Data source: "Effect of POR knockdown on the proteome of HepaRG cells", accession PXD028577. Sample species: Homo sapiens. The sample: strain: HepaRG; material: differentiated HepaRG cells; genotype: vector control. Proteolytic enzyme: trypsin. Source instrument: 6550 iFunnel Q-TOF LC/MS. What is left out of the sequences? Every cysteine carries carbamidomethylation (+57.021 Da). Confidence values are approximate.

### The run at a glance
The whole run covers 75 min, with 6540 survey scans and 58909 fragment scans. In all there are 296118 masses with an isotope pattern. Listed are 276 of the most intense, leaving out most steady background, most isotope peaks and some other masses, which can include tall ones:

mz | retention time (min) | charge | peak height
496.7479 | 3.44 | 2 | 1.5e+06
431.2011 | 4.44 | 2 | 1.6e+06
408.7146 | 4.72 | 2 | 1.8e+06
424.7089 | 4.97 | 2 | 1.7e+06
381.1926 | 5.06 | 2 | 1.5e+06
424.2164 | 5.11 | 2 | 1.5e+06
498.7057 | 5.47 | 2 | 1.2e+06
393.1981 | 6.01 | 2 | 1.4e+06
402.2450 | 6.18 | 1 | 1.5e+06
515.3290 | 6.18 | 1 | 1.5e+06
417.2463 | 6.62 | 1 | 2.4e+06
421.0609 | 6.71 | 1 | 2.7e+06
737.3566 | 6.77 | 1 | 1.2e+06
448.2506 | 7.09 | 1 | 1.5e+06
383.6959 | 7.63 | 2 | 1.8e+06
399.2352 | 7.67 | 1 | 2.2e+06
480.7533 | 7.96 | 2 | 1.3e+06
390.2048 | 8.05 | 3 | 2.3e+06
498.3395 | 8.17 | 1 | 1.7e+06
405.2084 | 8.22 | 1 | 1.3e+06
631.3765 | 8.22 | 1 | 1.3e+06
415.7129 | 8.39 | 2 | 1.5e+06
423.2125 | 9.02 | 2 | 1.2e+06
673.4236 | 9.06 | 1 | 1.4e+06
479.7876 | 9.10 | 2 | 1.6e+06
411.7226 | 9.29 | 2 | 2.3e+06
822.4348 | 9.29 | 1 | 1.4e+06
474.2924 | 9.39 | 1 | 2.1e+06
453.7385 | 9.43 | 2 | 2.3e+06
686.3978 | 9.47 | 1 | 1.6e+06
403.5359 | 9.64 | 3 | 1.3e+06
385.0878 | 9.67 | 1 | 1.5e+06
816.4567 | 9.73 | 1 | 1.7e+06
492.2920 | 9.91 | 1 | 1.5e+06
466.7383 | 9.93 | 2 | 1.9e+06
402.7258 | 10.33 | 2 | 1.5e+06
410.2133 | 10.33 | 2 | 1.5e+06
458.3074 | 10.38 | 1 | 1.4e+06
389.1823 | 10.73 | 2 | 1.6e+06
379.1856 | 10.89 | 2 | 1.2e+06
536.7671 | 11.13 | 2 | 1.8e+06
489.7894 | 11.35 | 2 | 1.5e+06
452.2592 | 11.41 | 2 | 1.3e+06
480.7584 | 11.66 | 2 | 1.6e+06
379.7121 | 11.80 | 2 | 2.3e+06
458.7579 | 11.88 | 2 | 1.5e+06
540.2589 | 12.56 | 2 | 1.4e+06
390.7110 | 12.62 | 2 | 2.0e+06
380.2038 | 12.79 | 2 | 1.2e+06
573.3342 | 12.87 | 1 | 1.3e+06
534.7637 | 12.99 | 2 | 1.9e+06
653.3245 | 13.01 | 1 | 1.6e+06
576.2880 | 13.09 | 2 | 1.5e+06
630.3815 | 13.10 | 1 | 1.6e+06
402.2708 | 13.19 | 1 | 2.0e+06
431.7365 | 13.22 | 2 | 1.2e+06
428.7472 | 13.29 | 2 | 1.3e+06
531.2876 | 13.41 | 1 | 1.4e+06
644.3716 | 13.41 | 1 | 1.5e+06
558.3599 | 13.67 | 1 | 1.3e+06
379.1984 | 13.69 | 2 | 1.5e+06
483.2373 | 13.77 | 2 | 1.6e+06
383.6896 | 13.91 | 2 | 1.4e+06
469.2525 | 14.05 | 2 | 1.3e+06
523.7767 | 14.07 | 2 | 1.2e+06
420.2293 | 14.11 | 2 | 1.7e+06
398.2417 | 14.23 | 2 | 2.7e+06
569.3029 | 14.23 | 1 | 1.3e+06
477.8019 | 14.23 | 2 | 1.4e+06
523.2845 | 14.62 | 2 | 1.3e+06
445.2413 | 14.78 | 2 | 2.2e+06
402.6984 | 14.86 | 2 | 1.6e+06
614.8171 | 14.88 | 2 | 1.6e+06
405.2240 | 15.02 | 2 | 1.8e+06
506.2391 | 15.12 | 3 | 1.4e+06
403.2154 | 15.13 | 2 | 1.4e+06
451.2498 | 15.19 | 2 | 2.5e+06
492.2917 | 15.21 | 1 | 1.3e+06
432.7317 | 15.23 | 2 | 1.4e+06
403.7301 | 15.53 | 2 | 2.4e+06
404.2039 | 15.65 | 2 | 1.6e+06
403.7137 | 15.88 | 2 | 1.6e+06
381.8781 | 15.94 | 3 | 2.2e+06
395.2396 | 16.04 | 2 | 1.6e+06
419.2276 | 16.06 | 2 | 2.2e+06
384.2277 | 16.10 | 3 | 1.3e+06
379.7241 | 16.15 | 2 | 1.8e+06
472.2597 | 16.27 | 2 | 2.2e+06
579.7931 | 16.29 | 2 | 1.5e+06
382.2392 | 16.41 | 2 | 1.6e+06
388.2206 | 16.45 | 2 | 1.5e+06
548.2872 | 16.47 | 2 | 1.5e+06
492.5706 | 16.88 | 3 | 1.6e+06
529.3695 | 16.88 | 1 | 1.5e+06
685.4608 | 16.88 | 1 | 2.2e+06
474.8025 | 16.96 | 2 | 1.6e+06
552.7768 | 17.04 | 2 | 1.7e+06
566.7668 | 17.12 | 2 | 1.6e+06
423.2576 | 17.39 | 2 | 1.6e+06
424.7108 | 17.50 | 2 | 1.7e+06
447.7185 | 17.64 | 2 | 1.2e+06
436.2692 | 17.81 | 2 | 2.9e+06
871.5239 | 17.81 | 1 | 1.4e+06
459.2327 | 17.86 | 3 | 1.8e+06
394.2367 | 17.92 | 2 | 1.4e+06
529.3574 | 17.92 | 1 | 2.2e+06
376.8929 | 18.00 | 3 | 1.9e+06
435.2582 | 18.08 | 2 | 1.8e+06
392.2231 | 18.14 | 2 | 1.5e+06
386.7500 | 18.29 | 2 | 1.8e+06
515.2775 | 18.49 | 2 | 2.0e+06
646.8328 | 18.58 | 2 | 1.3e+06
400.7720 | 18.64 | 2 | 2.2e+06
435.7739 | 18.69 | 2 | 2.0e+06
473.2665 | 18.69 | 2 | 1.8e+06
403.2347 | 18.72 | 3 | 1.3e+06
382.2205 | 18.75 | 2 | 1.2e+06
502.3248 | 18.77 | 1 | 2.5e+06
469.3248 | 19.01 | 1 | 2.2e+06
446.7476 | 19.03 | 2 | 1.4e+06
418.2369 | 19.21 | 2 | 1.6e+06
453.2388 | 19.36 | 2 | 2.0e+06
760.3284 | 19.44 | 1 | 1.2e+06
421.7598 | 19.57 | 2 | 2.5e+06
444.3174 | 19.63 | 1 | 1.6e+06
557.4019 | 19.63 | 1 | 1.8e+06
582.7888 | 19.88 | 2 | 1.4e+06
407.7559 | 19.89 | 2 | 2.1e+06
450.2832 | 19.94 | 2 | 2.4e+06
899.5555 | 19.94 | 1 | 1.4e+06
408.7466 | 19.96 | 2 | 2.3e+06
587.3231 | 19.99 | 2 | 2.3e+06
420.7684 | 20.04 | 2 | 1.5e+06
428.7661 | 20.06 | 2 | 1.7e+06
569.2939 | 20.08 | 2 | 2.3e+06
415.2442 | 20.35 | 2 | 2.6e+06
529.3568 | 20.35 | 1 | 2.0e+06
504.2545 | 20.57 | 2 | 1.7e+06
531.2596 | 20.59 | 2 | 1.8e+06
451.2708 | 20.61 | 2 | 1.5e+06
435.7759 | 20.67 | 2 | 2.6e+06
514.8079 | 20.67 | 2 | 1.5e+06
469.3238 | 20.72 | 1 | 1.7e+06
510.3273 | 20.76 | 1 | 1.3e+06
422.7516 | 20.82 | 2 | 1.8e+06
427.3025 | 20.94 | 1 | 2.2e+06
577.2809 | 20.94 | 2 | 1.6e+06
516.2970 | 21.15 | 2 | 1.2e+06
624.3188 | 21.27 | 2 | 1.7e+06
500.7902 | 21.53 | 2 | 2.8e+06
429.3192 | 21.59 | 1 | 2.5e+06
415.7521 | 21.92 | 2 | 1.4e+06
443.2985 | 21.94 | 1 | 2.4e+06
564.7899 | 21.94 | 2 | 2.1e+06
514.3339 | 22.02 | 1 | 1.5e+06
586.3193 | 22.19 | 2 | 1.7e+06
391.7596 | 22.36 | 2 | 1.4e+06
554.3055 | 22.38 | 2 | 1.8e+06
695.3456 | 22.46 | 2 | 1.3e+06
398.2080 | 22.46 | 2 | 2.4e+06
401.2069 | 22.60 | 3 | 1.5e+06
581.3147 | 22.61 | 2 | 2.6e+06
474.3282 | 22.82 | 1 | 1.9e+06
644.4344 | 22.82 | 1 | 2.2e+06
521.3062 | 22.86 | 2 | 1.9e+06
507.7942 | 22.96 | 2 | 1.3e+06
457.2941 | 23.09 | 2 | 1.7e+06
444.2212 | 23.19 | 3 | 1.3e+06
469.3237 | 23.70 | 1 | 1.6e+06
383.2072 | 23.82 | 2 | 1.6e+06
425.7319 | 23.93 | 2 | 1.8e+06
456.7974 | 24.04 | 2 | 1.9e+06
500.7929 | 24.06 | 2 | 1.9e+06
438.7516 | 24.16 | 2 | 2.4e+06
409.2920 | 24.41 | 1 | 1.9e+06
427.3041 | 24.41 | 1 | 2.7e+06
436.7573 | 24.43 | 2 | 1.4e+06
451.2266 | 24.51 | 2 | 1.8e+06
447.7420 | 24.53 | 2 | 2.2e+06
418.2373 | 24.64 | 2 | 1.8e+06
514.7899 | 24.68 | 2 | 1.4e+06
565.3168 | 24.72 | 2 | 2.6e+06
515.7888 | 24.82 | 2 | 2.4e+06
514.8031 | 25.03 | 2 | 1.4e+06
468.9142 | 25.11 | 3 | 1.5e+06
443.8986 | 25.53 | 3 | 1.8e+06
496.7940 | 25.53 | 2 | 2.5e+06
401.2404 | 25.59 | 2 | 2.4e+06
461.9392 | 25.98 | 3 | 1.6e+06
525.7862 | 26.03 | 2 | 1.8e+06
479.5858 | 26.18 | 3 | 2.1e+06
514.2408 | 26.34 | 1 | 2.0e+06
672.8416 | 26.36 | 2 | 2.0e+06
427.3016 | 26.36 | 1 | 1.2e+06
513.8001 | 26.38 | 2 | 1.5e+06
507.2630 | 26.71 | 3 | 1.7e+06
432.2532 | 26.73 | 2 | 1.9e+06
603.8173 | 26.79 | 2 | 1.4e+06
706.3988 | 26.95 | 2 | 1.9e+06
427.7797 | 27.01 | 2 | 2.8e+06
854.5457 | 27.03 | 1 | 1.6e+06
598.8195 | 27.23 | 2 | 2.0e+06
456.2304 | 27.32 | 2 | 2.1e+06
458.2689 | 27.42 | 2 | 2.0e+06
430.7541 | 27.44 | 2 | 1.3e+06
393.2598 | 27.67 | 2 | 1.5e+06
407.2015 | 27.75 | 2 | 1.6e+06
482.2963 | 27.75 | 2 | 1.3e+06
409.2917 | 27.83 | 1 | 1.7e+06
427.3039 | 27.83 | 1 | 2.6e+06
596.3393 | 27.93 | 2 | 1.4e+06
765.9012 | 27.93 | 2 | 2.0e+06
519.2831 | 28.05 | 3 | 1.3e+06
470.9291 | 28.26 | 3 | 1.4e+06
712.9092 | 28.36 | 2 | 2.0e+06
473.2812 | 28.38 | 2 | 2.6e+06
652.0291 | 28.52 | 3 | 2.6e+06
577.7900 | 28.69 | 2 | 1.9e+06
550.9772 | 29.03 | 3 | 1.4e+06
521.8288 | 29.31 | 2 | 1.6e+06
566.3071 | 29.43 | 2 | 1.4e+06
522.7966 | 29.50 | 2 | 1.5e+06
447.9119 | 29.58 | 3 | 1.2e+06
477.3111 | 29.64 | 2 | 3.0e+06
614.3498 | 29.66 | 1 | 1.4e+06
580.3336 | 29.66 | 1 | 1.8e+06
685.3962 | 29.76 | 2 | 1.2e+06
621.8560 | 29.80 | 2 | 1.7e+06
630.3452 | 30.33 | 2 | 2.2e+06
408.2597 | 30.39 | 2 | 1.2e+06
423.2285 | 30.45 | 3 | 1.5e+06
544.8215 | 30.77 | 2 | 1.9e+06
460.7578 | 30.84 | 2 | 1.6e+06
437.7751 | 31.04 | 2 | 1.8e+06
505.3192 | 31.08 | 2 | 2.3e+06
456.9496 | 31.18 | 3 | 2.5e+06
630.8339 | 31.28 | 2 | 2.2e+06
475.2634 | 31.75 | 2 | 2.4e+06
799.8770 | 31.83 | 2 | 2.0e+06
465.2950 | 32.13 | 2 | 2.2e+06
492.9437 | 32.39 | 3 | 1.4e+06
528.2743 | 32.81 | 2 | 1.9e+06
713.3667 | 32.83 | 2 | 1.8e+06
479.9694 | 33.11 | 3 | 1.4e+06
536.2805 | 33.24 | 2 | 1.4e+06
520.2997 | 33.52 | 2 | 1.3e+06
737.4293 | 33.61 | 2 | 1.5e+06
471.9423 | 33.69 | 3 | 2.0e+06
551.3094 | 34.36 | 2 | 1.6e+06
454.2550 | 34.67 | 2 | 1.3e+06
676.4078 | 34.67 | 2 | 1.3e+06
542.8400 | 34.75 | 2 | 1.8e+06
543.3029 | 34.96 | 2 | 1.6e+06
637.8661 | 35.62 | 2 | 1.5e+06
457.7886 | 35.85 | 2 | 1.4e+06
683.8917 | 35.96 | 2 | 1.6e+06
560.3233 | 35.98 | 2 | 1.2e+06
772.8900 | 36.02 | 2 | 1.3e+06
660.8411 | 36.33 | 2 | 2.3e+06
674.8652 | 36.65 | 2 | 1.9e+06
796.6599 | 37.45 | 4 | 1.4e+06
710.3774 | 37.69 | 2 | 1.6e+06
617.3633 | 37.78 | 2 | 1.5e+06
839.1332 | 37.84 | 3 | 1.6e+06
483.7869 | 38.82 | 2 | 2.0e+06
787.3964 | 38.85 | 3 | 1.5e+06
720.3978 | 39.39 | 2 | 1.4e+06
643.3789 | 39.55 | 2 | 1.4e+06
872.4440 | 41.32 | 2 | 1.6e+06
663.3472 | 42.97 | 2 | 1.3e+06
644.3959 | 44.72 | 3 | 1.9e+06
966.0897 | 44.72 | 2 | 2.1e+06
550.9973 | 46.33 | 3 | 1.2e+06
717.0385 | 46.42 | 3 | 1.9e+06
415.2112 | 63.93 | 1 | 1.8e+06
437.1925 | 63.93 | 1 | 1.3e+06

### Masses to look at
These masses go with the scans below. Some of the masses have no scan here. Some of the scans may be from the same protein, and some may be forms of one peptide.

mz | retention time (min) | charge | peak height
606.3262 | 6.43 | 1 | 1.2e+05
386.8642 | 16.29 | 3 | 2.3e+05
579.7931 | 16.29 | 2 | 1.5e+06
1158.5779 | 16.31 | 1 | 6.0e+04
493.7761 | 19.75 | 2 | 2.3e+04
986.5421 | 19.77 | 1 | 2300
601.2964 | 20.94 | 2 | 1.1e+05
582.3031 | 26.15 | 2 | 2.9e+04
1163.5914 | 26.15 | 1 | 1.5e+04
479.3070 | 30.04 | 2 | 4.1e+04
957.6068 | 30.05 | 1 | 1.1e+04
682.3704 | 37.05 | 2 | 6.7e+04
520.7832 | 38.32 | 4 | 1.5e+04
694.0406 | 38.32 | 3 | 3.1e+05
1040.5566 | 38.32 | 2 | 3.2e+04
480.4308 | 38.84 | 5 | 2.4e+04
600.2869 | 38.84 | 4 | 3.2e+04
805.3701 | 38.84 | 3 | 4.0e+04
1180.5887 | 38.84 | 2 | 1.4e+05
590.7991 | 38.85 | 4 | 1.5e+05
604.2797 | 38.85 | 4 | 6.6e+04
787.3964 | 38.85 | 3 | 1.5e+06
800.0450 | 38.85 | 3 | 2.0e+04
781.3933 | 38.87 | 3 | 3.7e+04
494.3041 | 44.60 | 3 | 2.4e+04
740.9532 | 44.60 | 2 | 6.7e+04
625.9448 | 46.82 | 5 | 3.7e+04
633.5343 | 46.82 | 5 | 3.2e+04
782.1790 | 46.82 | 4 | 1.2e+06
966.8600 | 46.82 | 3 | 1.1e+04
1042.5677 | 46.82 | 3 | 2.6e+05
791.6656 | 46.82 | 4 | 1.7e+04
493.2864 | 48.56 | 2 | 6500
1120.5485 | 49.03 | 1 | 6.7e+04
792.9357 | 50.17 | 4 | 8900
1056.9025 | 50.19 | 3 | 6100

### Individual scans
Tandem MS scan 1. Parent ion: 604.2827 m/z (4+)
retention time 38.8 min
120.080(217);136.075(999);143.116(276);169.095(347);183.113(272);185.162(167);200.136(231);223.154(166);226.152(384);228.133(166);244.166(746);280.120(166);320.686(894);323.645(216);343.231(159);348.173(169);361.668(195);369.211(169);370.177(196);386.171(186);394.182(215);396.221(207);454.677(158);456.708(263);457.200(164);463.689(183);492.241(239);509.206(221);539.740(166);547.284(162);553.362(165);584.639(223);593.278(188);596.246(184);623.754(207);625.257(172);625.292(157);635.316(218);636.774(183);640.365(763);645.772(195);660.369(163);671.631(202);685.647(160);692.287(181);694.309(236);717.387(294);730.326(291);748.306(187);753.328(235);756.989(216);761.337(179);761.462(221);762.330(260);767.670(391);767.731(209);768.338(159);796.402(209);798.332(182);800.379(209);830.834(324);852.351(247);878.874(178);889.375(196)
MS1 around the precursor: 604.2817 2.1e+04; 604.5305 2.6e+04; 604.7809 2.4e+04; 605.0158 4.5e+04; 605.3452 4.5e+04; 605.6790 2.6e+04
Fragment annotation: -
Proposed sequence: unknown

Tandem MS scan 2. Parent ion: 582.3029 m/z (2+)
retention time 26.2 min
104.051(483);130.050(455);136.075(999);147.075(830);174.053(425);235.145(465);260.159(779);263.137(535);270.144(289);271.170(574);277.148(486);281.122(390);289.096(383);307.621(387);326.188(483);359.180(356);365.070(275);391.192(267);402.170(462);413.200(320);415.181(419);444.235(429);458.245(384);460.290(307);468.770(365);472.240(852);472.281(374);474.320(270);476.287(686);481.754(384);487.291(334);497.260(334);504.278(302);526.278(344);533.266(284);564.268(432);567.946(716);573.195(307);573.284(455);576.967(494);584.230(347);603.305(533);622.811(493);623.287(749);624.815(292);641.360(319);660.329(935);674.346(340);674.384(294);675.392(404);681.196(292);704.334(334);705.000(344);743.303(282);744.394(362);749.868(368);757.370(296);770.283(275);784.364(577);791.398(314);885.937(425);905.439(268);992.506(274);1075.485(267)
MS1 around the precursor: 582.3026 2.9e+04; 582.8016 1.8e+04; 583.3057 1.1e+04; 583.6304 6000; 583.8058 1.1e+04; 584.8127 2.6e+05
Fragment annotation:
147.08,y1+
260.16,y2+
472.24,y4+
573.28,y5+
263.14,b2+
504.28,b5+
130.05,y1-NH3+
674.35,b7-H2O+
235.15,a2+
476.29,a5+
136.08,imm. Y
Proposed sequence: VYLGASTPDLQ
Confidence: 99%
From: Sulfiredoxin-1 (SRXN1, Q9BYN0)

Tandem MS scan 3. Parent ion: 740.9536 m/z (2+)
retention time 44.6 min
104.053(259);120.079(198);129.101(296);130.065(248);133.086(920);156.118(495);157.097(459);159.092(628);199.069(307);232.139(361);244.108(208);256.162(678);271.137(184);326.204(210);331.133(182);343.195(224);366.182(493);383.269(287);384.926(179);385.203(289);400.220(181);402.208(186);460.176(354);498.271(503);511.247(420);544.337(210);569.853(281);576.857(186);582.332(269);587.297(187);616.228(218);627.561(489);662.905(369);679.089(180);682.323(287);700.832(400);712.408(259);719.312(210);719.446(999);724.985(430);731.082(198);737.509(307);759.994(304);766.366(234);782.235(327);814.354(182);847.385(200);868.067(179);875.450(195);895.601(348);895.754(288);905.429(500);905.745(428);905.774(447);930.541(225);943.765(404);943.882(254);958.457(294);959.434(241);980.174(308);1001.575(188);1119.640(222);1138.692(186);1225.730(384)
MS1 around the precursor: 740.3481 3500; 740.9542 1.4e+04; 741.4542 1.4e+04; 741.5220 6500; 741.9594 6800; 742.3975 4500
Fragment annotation:
232.14,y2+
895.60,y8+
1138.69,y10+
569.85,y10++
1225.73,y11+
662.91,y12++
157.10,b1+
256.16,b2+
343.20,b3+
400.22,b4+
1119.64,b10-NH3+
129.10,a1+
159.09,imm. W
Proposed sequence: [Carbamyl]-LVSGWVKPIIIGR
Confidence: 85%
From: Isocitrate dehydrogenase [NADP] cytoplasmic (IDH1, O75874)

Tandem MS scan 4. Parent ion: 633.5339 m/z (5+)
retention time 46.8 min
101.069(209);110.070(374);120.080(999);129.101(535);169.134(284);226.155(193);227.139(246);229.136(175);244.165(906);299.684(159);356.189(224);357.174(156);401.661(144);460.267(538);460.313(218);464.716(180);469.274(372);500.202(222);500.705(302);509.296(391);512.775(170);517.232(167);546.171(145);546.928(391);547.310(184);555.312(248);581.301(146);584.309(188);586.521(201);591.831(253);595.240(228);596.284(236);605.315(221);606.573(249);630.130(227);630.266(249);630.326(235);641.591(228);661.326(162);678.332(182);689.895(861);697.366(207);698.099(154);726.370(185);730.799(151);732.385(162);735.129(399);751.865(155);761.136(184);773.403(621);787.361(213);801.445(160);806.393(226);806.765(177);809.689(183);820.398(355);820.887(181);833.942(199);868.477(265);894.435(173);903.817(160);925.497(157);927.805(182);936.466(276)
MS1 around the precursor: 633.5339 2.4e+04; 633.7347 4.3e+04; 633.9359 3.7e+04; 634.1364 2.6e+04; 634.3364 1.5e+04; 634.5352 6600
Fragment annotation:
244.17,y2+
868.48,y8+
591.83,y11++
689.90,y13++
460.27,y13+++
509.30,y14+++
773.40,y20+++
356.19,b3+
469.27,b4+
584.31,b5+
936.47,b24+++
129.10,y1-H2O+
226.16,y2-H2O+
227.14,y2-NH3+
697.37,y6-NH3+
630.13,p-NH3^5
357.17,int QLD
101.07,imm. Q
110.07,imm. H
120.08,imm. F
630.33,p-NH3^5 isotope
Proposed sequence: NLQLDYVDLYLIHFPVSVKPGEEVIPK with a calcium ion in place of two protons (+37.947 Da); the site is not settled
Confidence: 40%
From: Aldo-keto reductase family 1 member C1 (AKR1C1, Q04828) (or a close relative), if the peptide is right

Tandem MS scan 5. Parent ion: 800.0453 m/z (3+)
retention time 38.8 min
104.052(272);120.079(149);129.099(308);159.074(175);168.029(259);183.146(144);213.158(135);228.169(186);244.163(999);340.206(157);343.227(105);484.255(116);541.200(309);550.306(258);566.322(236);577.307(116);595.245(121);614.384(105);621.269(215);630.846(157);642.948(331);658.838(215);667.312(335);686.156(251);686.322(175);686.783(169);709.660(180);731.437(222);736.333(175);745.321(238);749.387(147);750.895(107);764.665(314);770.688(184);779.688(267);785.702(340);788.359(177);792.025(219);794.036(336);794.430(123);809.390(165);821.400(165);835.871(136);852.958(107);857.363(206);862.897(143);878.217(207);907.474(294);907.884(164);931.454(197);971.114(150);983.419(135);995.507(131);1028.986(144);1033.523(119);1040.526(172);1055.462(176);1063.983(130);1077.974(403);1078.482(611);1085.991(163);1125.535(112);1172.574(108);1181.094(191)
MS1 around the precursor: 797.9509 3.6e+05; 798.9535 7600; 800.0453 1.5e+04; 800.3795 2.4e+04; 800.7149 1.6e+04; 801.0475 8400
Fragment annotation: -
Proposed sequence: none found

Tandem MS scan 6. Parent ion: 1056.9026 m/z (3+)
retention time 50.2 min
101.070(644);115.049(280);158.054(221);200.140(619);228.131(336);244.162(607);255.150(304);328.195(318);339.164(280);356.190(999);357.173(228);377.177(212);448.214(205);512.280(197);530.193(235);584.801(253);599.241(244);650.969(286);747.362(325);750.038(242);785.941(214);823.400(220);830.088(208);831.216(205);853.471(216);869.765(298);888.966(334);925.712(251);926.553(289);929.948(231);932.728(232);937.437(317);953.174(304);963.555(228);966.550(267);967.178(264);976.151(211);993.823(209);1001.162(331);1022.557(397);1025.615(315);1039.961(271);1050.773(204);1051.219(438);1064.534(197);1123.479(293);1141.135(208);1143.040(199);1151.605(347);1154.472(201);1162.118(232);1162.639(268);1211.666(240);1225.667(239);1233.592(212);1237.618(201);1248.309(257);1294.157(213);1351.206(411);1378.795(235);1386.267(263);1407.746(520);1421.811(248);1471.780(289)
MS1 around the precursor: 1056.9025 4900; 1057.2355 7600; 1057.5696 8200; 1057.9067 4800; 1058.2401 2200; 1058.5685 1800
Fragment annotation:
244.16,y2+
1225.67,y11+
1421.81,y13+
853.47,y15++
966.55,y17++
1162.12,y20++
1211.67,y21++
228.13,b2+
356.19,b3+
747.36,b6+
1237.62,b10+
1022.56,y9-NH3+
339.16,b3-NH3+
200.14,a2+
328.20,a3+
1051.22,p-NH3+++
357.17,int QLD
101.07,imm. Q
Proposed sequence: NLQLDYVDLYLIHFPVSVK[Carbamyl]PGEEVIPK
Confidence: 20%
Lower-ranked matches: NLQLDYVDLYLIHFPVSVKPGEEVIPK[Carbamyl] (10%)
From: Aldo-keto reductase family 1 member C1 (AKR1C1, Q04828) (or a close relative), if the peptide is right

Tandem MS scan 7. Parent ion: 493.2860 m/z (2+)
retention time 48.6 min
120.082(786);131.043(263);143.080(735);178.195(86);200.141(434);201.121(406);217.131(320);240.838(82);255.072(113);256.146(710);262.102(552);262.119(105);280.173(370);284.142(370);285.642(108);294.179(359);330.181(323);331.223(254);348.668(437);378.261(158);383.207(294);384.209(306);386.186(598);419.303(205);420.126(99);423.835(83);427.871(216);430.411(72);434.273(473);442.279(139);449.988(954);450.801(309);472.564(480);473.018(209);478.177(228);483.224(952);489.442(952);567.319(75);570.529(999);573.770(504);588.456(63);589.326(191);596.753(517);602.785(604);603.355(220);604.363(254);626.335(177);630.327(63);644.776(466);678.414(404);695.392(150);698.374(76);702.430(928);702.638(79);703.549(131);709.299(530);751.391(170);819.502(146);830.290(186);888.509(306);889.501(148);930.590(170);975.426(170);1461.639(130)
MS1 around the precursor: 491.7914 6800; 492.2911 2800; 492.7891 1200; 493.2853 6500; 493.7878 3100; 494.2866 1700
Fragment annotation:
603.36,y5+
702.43,y6+
888.51,y7+
284.14,b2+
383.21,b3+
567.32,b5+
698.37,b6+
256.15,a2+
Proposed sequence: PWVLAMIR
Confidence: 70%
From: Glutathione S-transferase theta-1 (GSTT1, P30711), if the peptide is right

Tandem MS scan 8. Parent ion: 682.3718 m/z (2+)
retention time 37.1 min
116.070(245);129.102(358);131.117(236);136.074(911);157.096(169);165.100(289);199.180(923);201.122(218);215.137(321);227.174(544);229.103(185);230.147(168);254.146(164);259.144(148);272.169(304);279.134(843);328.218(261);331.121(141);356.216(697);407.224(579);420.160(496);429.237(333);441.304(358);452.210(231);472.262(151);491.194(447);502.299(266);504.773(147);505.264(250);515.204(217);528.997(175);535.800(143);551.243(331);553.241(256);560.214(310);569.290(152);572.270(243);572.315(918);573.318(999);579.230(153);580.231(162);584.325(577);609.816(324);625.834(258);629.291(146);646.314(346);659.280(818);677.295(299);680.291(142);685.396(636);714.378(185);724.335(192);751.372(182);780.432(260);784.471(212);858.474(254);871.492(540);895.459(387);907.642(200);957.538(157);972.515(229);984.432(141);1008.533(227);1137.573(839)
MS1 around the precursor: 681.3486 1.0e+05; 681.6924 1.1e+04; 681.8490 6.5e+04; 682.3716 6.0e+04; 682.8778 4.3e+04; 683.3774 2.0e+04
Fragment annotation:
279.13,y2+
407.22,y3+
780.43,y6+
895.46,y7+
1008.53,y8+
504.77,y8++
1137.57,y9+
569.29,y9++
625.83,y10++
227.17,b2+
356.22,b3+
584.33,b5+
502.30,y4-H2O+
199.18,a2+
328.22,a3+
136.07,imm. Y
Proposed sequence: LLEIDPYLKPY
Confidence: 90%
From: 1,4-alpha-glucan-branching enzyme (GBE1, Q04446)

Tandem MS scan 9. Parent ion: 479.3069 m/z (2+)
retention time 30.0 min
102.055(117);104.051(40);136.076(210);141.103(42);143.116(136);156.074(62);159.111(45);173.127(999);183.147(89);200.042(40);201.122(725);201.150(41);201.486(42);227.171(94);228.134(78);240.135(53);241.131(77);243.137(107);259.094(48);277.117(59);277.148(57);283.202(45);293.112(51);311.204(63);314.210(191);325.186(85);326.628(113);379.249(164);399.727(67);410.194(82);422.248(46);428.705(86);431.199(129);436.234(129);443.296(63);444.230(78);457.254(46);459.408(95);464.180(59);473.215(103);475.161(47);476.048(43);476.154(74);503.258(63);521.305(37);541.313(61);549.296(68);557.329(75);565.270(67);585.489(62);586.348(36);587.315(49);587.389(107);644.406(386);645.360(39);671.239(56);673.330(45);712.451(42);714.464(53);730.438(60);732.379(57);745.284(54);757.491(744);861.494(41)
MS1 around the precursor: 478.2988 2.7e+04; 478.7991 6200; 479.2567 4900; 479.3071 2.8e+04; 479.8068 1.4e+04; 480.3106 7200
Fragment annotation:
587.39,y5+
644.41,y6+
757.49,y7+
379.25,y7++
201.12,b2+
314.21,b3+
557.33,b6+
173.13,a2+
Proposed sequence: TVIGSVLLR
Confidence: 90%
From: AP-3 complex subunit beta-1 (AP3B1, O00203)

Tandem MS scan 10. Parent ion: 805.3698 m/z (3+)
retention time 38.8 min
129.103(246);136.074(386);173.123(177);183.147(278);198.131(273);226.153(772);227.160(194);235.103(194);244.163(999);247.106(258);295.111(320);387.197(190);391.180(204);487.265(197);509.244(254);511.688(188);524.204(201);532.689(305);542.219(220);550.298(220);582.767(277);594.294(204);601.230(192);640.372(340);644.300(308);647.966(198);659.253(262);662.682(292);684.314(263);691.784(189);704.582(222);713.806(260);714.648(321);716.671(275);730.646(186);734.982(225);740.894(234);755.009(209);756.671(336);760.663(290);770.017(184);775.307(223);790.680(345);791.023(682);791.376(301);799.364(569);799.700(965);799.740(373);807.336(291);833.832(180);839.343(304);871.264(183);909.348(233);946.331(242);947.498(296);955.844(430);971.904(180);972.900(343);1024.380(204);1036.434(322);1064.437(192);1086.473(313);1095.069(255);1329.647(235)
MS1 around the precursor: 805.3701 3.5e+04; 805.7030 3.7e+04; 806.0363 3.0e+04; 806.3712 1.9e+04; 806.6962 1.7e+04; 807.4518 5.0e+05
Fragment annotation: -
Proposed sequence: no peptide assigned

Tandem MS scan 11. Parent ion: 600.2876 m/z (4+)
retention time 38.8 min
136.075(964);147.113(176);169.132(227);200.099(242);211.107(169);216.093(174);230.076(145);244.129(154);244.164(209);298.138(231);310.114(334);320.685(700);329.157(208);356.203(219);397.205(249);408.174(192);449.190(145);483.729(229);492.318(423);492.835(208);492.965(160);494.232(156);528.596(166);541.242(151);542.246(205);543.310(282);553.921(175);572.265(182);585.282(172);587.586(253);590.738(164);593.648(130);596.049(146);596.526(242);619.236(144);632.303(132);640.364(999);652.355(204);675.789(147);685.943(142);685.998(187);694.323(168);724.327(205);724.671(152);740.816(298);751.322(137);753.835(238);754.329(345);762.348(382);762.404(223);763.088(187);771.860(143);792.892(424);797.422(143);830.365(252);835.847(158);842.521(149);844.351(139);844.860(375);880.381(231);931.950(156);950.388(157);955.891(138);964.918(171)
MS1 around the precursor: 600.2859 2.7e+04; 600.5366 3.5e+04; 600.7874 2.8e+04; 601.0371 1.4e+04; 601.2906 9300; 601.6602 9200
Fragment annotation: -
Proposed sequence: not identified

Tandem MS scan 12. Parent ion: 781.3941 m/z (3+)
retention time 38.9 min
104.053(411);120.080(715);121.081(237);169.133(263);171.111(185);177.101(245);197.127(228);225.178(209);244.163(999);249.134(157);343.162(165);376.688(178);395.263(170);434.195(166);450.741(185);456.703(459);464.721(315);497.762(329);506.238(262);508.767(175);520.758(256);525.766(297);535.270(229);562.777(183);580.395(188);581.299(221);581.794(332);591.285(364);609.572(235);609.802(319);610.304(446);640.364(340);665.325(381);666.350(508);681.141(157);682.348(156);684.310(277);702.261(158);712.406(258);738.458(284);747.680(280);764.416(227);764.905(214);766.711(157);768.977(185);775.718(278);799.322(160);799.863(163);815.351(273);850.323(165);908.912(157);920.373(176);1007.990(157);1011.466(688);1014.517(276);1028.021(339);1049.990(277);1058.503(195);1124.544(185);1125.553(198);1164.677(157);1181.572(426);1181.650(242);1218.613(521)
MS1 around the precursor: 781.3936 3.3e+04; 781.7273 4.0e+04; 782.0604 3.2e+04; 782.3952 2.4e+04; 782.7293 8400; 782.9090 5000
Fragment annotation:
244.16,y2+
640.36,y6+
1014.52,y10+
581.30,y11++
1218.61,y12+
609.80,y12++
666.35,y13++
764.42,y15++
343.16,b3+
684.31,b6+
815.35,b7+
456.70,b8++
1011.47,b9+
506.24,b9++
1124.54,b10+
562.78,b10++
1181.57,b11+
591.29,b11++
1049.99,b20++
775.72,p-NH3+++
169.13,int PV-CO
171.11,int LG
197.13,int PV
104.05,imm. M
120.08,imm. F
610.30,y12++ isotope
1125.55,b10+ isotope
Proposed sequence: LNDGHFMPVLGFGT[Dehydrated]YAPAEVPK
Confidence: 35%
From: Aldo-keto reductase family 1 member C1 (AKR1C1, Q04828) (or a close relative), if the peptide is right

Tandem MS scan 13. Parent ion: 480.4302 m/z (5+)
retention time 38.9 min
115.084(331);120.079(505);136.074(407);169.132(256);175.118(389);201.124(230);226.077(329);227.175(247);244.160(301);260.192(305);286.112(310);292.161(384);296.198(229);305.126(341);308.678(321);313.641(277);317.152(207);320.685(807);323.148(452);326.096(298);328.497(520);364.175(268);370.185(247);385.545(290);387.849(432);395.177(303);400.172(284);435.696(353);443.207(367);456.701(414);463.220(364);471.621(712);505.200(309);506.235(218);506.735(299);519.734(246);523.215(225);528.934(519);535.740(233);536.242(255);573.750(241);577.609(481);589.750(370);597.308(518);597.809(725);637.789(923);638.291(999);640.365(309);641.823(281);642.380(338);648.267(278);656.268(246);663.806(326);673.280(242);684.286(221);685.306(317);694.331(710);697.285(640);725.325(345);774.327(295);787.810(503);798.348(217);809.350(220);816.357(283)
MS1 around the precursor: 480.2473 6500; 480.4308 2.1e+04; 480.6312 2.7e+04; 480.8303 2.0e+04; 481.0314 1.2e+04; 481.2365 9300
Fragment annotation: -
Proposed sequence: none found

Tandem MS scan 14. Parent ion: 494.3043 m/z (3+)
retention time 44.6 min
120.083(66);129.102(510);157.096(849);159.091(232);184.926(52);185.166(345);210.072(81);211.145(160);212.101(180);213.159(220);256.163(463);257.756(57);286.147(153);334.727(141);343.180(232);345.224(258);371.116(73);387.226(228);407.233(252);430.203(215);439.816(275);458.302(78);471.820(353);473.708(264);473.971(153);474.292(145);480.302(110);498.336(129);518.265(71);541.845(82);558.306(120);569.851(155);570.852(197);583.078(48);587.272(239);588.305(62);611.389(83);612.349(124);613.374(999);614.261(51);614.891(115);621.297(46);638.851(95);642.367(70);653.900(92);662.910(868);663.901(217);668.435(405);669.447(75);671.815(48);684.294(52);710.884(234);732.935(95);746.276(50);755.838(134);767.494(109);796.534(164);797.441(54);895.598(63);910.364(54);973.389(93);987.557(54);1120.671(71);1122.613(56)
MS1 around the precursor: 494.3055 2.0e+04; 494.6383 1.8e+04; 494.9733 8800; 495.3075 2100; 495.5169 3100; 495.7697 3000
The same neutral mass as scan 3, at another charge and at about the same time. Shared peaks include scan 3's b1+, b2+, y8+, y10++ and y12++.
Fragment annotation:
345.22,y3+
458.30,y4+
668.44,y6+
334.73,y6++
796.53,y7+
895.60,y8+
569.85,y10++
613.37,y11++
662.91,y12++
157.10,b1+
256.16,b2+
407.23,b7++
653.90,b12++
129.10,a1+
211.15,int PI
430.20,int VSGW
159.09,imm. W
Proposed sequence: [Carbamyl]-LVSGWVKPIIIGR
Confidence: 80%
From: Isocitrate dehydrogenase [NADP] cytoplasmic (IDH1, O75874), if the peptide is right

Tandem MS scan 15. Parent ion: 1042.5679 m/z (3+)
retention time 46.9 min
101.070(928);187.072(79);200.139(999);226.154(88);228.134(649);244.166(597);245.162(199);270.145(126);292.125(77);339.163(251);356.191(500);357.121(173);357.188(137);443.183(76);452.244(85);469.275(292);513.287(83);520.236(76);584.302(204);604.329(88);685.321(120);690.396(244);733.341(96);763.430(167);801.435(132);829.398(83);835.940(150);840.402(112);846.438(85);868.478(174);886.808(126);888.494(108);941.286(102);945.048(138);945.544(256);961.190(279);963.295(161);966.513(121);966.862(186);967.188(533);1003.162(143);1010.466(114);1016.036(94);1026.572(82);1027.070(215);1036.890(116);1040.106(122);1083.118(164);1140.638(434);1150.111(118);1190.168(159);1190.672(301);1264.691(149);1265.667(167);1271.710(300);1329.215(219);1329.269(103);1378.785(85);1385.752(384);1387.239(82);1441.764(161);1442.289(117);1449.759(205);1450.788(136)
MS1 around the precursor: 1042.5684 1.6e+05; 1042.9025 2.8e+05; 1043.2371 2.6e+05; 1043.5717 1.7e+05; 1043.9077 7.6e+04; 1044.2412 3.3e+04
Fragment annotation:
244.17,y2+
868.48,y8+
1378.79,y13+
763.43,y14++
888.49,y16++
945.05,y17++
1026.57,y18++
1083.12,y19++
1140.64,y20++
1190.17,y21++
1271.71,y22++
1329.22,y23++
1385.75,y24++
1449.76,y25++
966.86,y25+++
228.13,b2+
356.19,b3+
469.28,b4+
584.30,b5+
846.44,b7+
1016.04,b17++
1441.76,b25++
226.15,y2-H2O+
1264.69,y12-NH3+
339.16,b3-NH3+
452.24,b4-NH3+
829.40,b7-NH3+
200.14,a2+
1036.89,p-NH3+++
187.07,int GE
520.24,int QLDY
101.07,imm. Q
945.54,y17++ isotope
967.19,y25+++ isotope
1190.67,y21++ isotope
Proposed sequence: NLQLDYVDLYLIHFPVSVKPGEEVIPK
Confidence: 99%
From: Aldo-keto reductase family 1 member C1 (AKR1C1, Q04828) (or a close relative)

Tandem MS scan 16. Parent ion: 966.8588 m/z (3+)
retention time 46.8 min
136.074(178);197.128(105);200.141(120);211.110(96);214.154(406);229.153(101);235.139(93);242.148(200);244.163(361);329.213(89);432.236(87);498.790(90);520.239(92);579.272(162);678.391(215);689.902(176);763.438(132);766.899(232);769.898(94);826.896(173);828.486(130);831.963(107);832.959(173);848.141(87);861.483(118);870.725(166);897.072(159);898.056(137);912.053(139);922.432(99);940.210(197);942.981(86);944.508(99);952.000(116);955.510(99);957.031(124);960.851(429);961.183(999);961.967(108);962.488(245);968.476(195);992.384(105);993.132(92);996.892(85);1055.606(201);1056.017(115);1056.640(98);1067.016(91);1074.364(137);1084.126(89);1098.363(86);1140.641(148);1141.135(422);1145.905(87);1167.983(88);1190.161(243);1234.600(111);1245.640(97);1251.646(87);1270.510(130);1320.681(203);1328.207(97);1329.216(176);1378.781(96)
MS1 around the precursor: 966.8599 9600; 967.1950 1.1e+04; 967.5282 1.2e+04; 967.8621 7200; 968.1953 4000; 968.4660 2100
Relative to scan 15, this peptide measures about 227.13 Da lighter. The two peak together, so the shorter may have broken off the longer in the ion source. Recurring here: that scan's y2+, y13+, y14++, y20++, y21++ and y23++. Shifted by that mass, divided by the ion's charge: that scan's b4+ to 242.15 (b2+ here), b25++ to 1328.21 (b23++ here).
Fragment annotation:
244.16,y2+
498.79,y9++
1378.78,y13+
689.90,y13++
763.44,y14++
831.96,y15++
1140.64,y20++
1190.16,y21++
848.14,y22+++
1329.22,y23++
242.15,b2+
520.24,b4+
952.00,b16++
1328.21,b23++
1320.68,y23-NH3++
942.98,b16-H2O++
214.15,a2+
960.85,p-H2O+++
961.18,p-NH3+++
197.13,int PV
136.07,imm. Y
Proposed sequence: QLDYVDLYLIHFPVSVKPGEEVIPK
Confidence: 75%
From: Aldo-keto reductase family 1 member C1 (AKR1C1, Q04828) (or a close relative), if the peptide is right

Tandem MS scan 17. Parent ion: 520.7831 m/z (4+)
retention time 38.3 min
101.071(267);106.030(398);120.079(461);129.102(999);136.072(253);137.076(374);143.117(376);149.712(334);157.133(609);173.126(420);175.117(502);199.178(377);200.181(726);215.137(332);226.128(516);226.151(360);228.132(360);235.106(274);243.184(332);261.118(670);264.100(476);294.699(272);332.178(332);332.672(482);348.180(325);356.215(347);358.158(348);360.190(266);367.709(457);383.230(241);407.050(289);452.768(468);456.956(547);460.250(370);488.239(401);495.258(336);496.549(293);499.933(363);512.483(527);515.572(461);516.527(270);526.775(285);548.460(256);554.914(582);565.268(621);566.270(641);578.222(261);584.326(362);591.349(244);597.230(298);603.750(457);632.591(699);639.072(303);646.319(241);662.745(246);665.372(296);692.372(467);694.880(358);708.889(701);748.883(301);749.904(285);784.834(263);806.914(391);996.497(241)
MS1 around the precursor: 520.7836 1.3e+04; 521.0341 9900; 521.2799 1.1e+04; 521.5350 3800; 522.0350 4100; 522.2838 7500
Fragment annotation:
175.12,y1+
565.27,y4+
332.67,y5++
356.22,b3+
584.33,b5+
708.89,b12++
646.32,y5-H2O+
749.90,b13-NH3++
199.18,a2+
516.53,p-NH3++++
101.07,imm. Q
120.08,imm. F
Proposed sequence: LLEIDPYLKPYAVDFQR
Confidence: 90%
From: 1,4-alpha-glucan-branching enzyme (GBE1, Q04446)

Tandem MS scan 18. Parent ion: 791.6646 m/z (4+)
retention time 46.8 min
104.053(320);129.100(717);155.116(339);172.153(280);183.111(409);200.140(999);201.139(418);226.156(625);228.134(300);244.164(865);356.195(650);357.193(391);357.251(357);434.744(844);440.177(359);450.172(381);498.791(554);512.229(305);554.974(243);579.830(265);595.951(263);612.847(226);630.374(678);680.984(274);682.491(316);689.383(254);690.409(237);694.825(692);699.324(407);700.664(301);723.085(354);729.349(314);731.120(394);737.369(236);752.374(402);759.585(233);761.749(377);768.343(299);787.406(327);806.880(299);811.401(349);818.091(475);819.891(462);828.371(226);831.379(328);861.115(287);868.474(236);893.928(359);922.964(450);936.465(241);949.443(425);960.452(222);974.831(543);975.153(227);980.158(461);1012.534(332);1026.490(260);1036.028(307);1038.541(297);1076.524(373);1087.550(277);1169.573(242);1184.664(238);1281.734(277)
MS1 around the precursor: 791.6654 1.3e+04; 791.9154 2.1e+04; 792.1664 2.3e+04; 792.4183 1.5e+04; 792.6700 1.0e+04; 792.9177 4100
Fragment annotation:
244.16,y2+
357.25,y3+
868.47,y8+
434.74,y8++
498.79,y9++
1281.73,y12+
554.97,y15+++
630.37,y17+++
228.13,b2+
356.20,b3+
819.89,b13++
936.47,b24+++
129.10,y1-H2O+
226.16,y2-H2O+
1026.49,b17-NH3++
200.14,a2+
787.41,p-NH3++++
Proposed sequence: NLQLDYVDLYLIHFPVSVKPGEEVIPK + a calcium ion in place of two protons (+37.947 Da) (site open)
Confidence: 40%
From: Aldo-keto reductase family 1 member C1 (AKR1C1, Q04828) (or a close relative), if the peptide is right

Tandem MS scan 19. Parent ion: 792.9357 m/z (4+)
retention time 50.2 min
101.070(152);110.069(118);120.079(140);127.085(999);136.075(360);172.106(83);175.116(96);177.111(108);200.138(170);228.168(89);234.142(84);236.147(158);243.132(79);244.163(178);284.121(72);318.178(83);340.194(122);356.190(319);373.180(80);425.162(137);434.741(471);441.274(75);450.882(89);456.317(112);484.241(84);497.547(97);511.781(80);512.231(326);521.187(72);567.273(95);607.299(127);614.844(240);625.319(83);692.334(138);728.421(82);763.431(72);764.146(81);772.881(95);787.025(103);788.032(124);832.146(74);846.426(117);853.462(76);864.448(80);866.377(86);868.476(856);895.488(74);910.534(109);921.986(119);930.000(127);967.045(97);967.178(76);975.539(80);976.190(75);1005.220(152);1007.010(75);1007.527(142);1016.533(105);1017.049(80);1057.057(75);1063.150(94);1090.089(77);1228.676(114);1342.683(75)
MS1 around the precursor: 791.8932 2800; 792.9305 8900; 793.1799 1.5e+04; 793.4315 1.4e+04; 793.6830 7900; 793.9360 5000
Fragment annotation:
244.16,y2+
456.32,y4+
868.48,y8+
434.74,y8++
853.46,y15++
356.19,b3+
846.43,b7+
511.78,y9-NH3++
567.27,b5-NH3+
1007.01,b17-H2O++
1007.53,b17-NH3++
1057.06,b18-NH3++
200.14,a2+
284.12,int PGE
512.23,int PGEEV
625.32,int PGEEVI
101.07,imm. Q
110.07,imm. H
120.08,imm. F
136.08,imm. Y
Proposed sequence: NLQLDYVDLYLIHFPVSVK[Carbamyl]PGEEVIPK
Confidence: 35%
From: Aldo-keto reductase family 1 member C1 (AKR1C1, Q04828) (or a close relative), if the peptide is right

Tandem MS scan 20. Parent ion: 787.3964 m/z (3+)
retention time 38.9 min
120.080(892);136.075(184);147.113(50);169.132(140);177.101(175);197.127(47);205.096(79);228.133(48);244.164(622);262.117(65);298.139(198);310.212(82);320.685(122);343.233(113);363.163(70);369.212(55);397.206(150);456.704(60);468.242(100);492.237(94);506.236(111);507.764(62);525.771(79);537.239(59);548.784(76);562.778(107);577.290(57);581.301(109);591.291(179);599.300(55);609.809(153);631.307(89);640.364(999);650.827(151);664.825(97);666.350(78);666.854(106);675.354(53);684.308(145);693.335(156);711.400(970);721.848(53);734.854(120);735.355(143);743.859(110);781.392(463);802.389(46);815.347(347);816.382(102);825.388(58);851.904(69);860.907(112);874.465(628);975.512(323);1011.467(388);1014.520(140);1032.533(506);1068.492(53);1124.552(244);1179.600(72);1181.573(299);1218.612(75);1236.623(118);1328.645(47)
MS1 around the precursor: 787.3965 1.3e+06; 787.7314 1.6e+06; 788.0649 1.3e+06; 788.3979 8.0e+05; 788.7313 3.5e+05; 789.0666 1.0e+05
Fragment annotation:
147.11,y1+
244.16,y2+
343.23,y3+
640.36,y6+
320.69,y6++
711.40,y7+
874.47,y8+
975.51,y9+
1032.53,y10+
1179.60,y11+
1236.62,y12+
675.35,y13++
228.13,b2+
537.24,b5+
684.31,b6+
815.35,b7+
456.70,b8++
1011.47,b9+
506.24,b9++
1124.55,b10+
562.78,b10++
1181.57,b11+
591.29,b11++
1328.65,b12+
664.83,b12++
693.34,b13++
743.86,b14++
825.39,b15++
860.91,b16++
1014.52,y10-H2O+
507.76,y10-H2O++
581.30,y11-H2O++
1218.61,y12-H2O+
609.81,y12-H2O++
666.35,y13-H2O++
734.85,b14-H2O++
816.38,b15-H2O++
851.90,b16-H2O++
781.39,p-H2O+++
169.13,int PV-CO
177.10,int GF-CO
197.13,int PV
205.10,int GF
262.12,int GFG
298.14,int PAE
310.21,int PVL
363.16,int GFGT
397.21,int PAEV
120.08,imm. F
136.08,imm. Y
666.85,y13-H2O++ isotope
735.36,b14-H2O++ isotope
Proposed sequence: LNDGHFMPVLGFGTYAPAEVPK
Confidence: 99%
From: Aldo-keto reductase family 1 member C1 (AKR1C1, Q04828) (or a close relative)

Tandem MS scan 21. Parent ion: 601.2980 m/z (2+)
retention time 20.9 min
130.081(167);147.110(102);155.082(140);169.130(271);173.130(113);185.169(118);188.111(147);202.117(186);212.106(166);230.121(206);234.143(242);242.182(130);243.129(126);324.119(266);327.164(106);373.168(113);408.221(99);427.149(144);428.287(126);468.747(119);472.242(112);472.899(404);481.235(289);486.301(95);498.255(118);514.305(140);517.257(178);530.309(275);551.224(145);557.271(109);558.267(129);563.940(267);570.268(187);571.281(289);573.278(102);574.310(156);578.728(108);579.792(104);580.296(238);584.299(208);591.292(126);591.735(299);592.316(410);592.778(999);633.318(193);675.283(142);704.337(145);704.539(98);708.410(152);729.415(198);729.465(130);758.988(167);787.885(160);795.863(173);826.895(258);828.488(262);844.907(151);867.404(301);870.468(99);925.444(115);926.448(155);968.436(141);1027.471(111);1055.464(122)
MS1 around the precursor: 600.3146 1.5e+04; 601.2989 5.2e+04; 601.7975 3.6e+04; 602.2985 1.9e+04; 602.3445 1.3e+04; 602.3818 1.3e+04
Fragment annotation:
234.14,y2+
498.26,y4+
557.27,b4+
704.34,b5+
867.40,b6+
968.44,b7+
1055.46,b8+
481.24,y4-NH3+
427.15,b3-NH3+
592.78,p-NH3++
Proposed sequence: [Carbamyl]-REDIFYTSK
Confidence: 35%
From: Aldo-keto reductase family 1 member C1 (AKR1C1, Q04828) (or a close relative), if the peptide is right

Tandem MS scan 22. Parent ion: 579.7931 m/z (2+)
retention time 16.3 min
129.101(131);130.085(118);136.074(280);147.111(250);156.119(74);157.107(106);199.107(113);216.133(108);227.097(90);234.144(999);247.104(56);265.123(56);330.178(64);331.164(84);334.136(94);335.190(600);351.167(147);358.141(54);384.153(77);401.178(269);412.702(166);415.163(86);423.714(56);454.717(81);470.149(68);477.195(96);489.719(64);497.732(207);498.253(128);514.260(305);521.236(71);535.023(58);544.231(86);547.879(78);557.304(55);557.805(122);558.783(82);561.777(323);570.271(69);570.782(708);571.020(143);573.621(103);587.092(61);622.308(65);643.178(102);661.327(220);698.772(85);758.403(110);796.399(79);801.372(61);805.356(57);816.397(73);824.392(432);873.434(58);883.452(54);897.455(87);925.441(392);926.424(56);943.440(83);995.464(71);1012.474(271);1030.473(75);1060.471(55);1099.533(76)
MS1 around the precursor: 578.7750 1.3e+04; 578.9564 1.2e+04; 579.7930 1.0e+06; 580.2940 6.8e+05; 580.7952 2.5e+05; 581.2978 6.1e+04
Fragment annotation:
147.11,y1+
234.14,y2+
335.19,y3+
498.25,y4+
758.40,y6+
873.43,y7+
401.18,b3+
514.26,b4+
661.33,b5+
331.16,b5++
824.39,b6+
412.70,b6++
925.44,b7+
1012.47,b8+
129.10,y1-H2O+
130.09,y1-NH3+
216.13,y2-H2O+
384.15,b3-NH3+
454.72,b7-NH3++
497.73,b8-H2O++
796.40,a6+
570.78,p-H2O++
136.07,imm. Y
Proposed sequence: REDIFYTSK
Confidence: 99%
From: Aldo-keto reductase family 1 member C1 (AKR1C1, Q04828) (or a close relative)

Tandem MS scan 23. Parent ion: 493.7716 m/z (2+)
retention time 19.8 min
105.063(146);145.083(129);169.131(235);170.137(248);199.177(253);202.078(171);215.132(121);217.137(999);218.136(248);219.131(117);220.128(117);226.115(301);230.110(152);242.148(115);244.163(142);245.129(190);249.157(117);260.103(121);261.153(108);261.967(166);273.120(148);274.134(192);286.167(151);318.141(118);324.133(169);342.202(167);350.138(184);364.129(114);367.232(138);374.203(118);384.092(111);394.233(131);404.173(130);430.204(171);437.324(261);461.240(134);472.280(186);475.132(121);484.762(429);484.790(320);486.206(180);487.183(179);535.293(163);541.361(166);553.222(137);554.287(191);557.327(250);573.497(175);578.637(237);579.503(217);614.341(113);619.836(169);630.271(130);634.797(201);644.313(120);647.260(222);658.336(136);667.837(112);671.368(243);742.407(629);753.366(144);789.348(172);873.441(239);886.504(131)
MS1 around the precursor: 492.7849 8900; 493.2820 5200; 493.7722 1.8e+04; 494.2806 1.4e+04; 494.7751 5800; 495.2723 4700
Fragment annotation:
557.33,y5+
671.37,y6+
742.41,y7+
873.44,y8+
245.13,b2+
430.20,b4+
217.14,a2+
484.76,p-H2O++
Proposed sequence: LMANPEALK
Confidence: 98%
From: Guanylate-binding protein 1 (GBP1, P32455)

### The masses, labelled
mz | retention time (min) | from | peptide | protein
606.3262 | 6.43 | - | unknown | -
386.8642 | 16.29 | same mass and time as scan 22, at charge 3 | REDIFYTSK | AKR1C1 (or a close relative)
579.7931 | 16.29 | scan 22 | REDIFYTSK | AKR1C1 (or a close relative)
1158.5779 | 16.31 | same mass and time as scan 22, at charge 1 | REDIFYTSK | AKR1C1 (or a close relative)
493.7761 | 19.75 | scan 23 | LMANPEALK | GBP1
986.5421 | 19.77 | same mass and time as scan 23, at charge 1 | LMANPEALK | GBP1
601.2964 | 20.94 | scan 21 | [Carbamyl]-REDIFYTSK (only a guess) | AKR1C1 (or a close relative), if the peptide is right
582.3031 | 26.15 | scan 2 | VYLGASTPDLQ | SRXN1
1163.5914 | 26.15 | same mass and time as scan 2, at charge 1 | VYLGASTPDLQ | SRXN1
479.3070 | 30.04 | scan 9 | TVIGSVLLR | AP3B1
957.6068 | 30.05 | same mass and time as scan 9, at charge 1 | TVIGSVLLR | AP3B1
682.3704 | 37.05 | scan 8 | LLEIDPYLKPY | GBE1
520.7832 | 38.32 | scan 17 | LLEIDPYLKPYAVDFQR | GBE1
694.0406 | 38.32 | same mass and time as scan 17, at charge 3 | LLEIDPYLKPYAVDFQR | GBE1
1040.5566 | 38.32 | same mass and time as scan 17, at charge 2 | LLEIDPYLKPYAVDFQR | GBE1
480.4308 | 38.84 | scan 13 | unknown | -
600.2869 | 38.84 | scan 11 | unknown | -
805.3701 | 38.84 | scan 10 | unknown | -
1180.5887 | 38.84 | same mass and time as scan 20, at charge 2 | LNDGHFMPVLGFGTYAPAEVPK | AKR1C1 (or a close relative)
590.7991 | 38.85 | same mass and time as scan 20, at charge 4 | LNDGHFMPVLGFGTYAPAEVPK | AKR1C1 (or a close relative)
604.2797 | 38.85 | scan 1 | unknown | -
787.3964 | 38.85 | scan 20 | LNDGHFMPVLGFGTYAPAEVPK | AKR1C1 (or a close relative)
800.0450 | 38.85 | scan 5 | unknown | -
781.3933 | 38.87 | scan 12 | LNDGHFMPVLGFGT[Dehydrated]YAPAEVPK (only a guess) | AKR1C1 (or a close relative), if the peptide is right
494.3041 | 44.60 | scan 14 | [Carbamyl]-LVSGWVKPIIIGR (uncertain) | IDH1, if the peptide is right
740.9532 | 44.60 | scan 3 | [Carbamyl]-LVSGWVKPIIIGR | IDH1
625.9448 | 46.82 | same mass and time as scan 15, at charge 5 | NLQLDYVDLYLIHFPVSVKPGEEVIPK | AKR1C1 (or a close relative)
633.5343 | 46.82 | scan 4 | NLQLDYVDLYLIHFPVSVKPGEEVIPK, carrying a calcium ion in place of two protons (+37.947 Da) at an undetermined site (only a guess) | AKR1C1 (or a close relative), if the peptide is right
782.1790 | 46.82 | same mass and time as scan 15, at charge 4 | NLQLDYVDLYLIHFPVSVKPGEEVIPK | AKR1C1 (or a close relative)
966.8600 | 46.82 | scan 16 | QLDYVDLYLIHFPVSVKPGEEVIPK (uncertain) | AKR1C1 (or a close relative), if the peptide is right
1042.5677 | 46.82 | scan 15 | NLQLDYVDLYLIHFPVSVKPGEEVIPK | AKR1C1 (or a close relative)
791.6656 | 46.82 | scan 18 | NLQLDYVDLYLIHFPVSVKPGEEVIPK plus a calcium ion in place of two protons (+37.947 Da), site not determined (only a guess) | AKR1C1 (or a close relative), if the peptide is right
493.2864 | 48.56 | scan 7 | PWVLAMIR (uncertain) | GSTT1, if the peptide is right
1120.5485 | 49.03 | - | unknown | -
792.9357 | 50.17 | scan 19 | NLQLDYVDLYLIHFPVSVK[Carbamyl]PGEEVIPK (only a guess) | AKR1C1 (or a close relative), if the peptide is right
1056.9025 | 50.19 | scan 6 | NLQLDYVDLYLIHFPVSVK[Carbamyl]PGEEVIPK (only a guess) | AKR1C1 (or a close relative), if the peptide is right

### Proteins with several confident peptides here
- Scans 8 and 17: 2 peptides of 1,4-alpha-glucan-branching enzyme (GBE1, Q04446). These scans cover residues 31-47 of its 702 residues.
- Scans 15, 20 and 22: 3 peptides of Aldo-keto reductase family 1 member C1 (AKR1C1, Q04828). These scans cover residues 10-31, 76-84 and 105-131 of its 323 residues. Each could also come from a close relative. Scans 4, 6, 12, 16, 18, 19 and 21 may belong here too.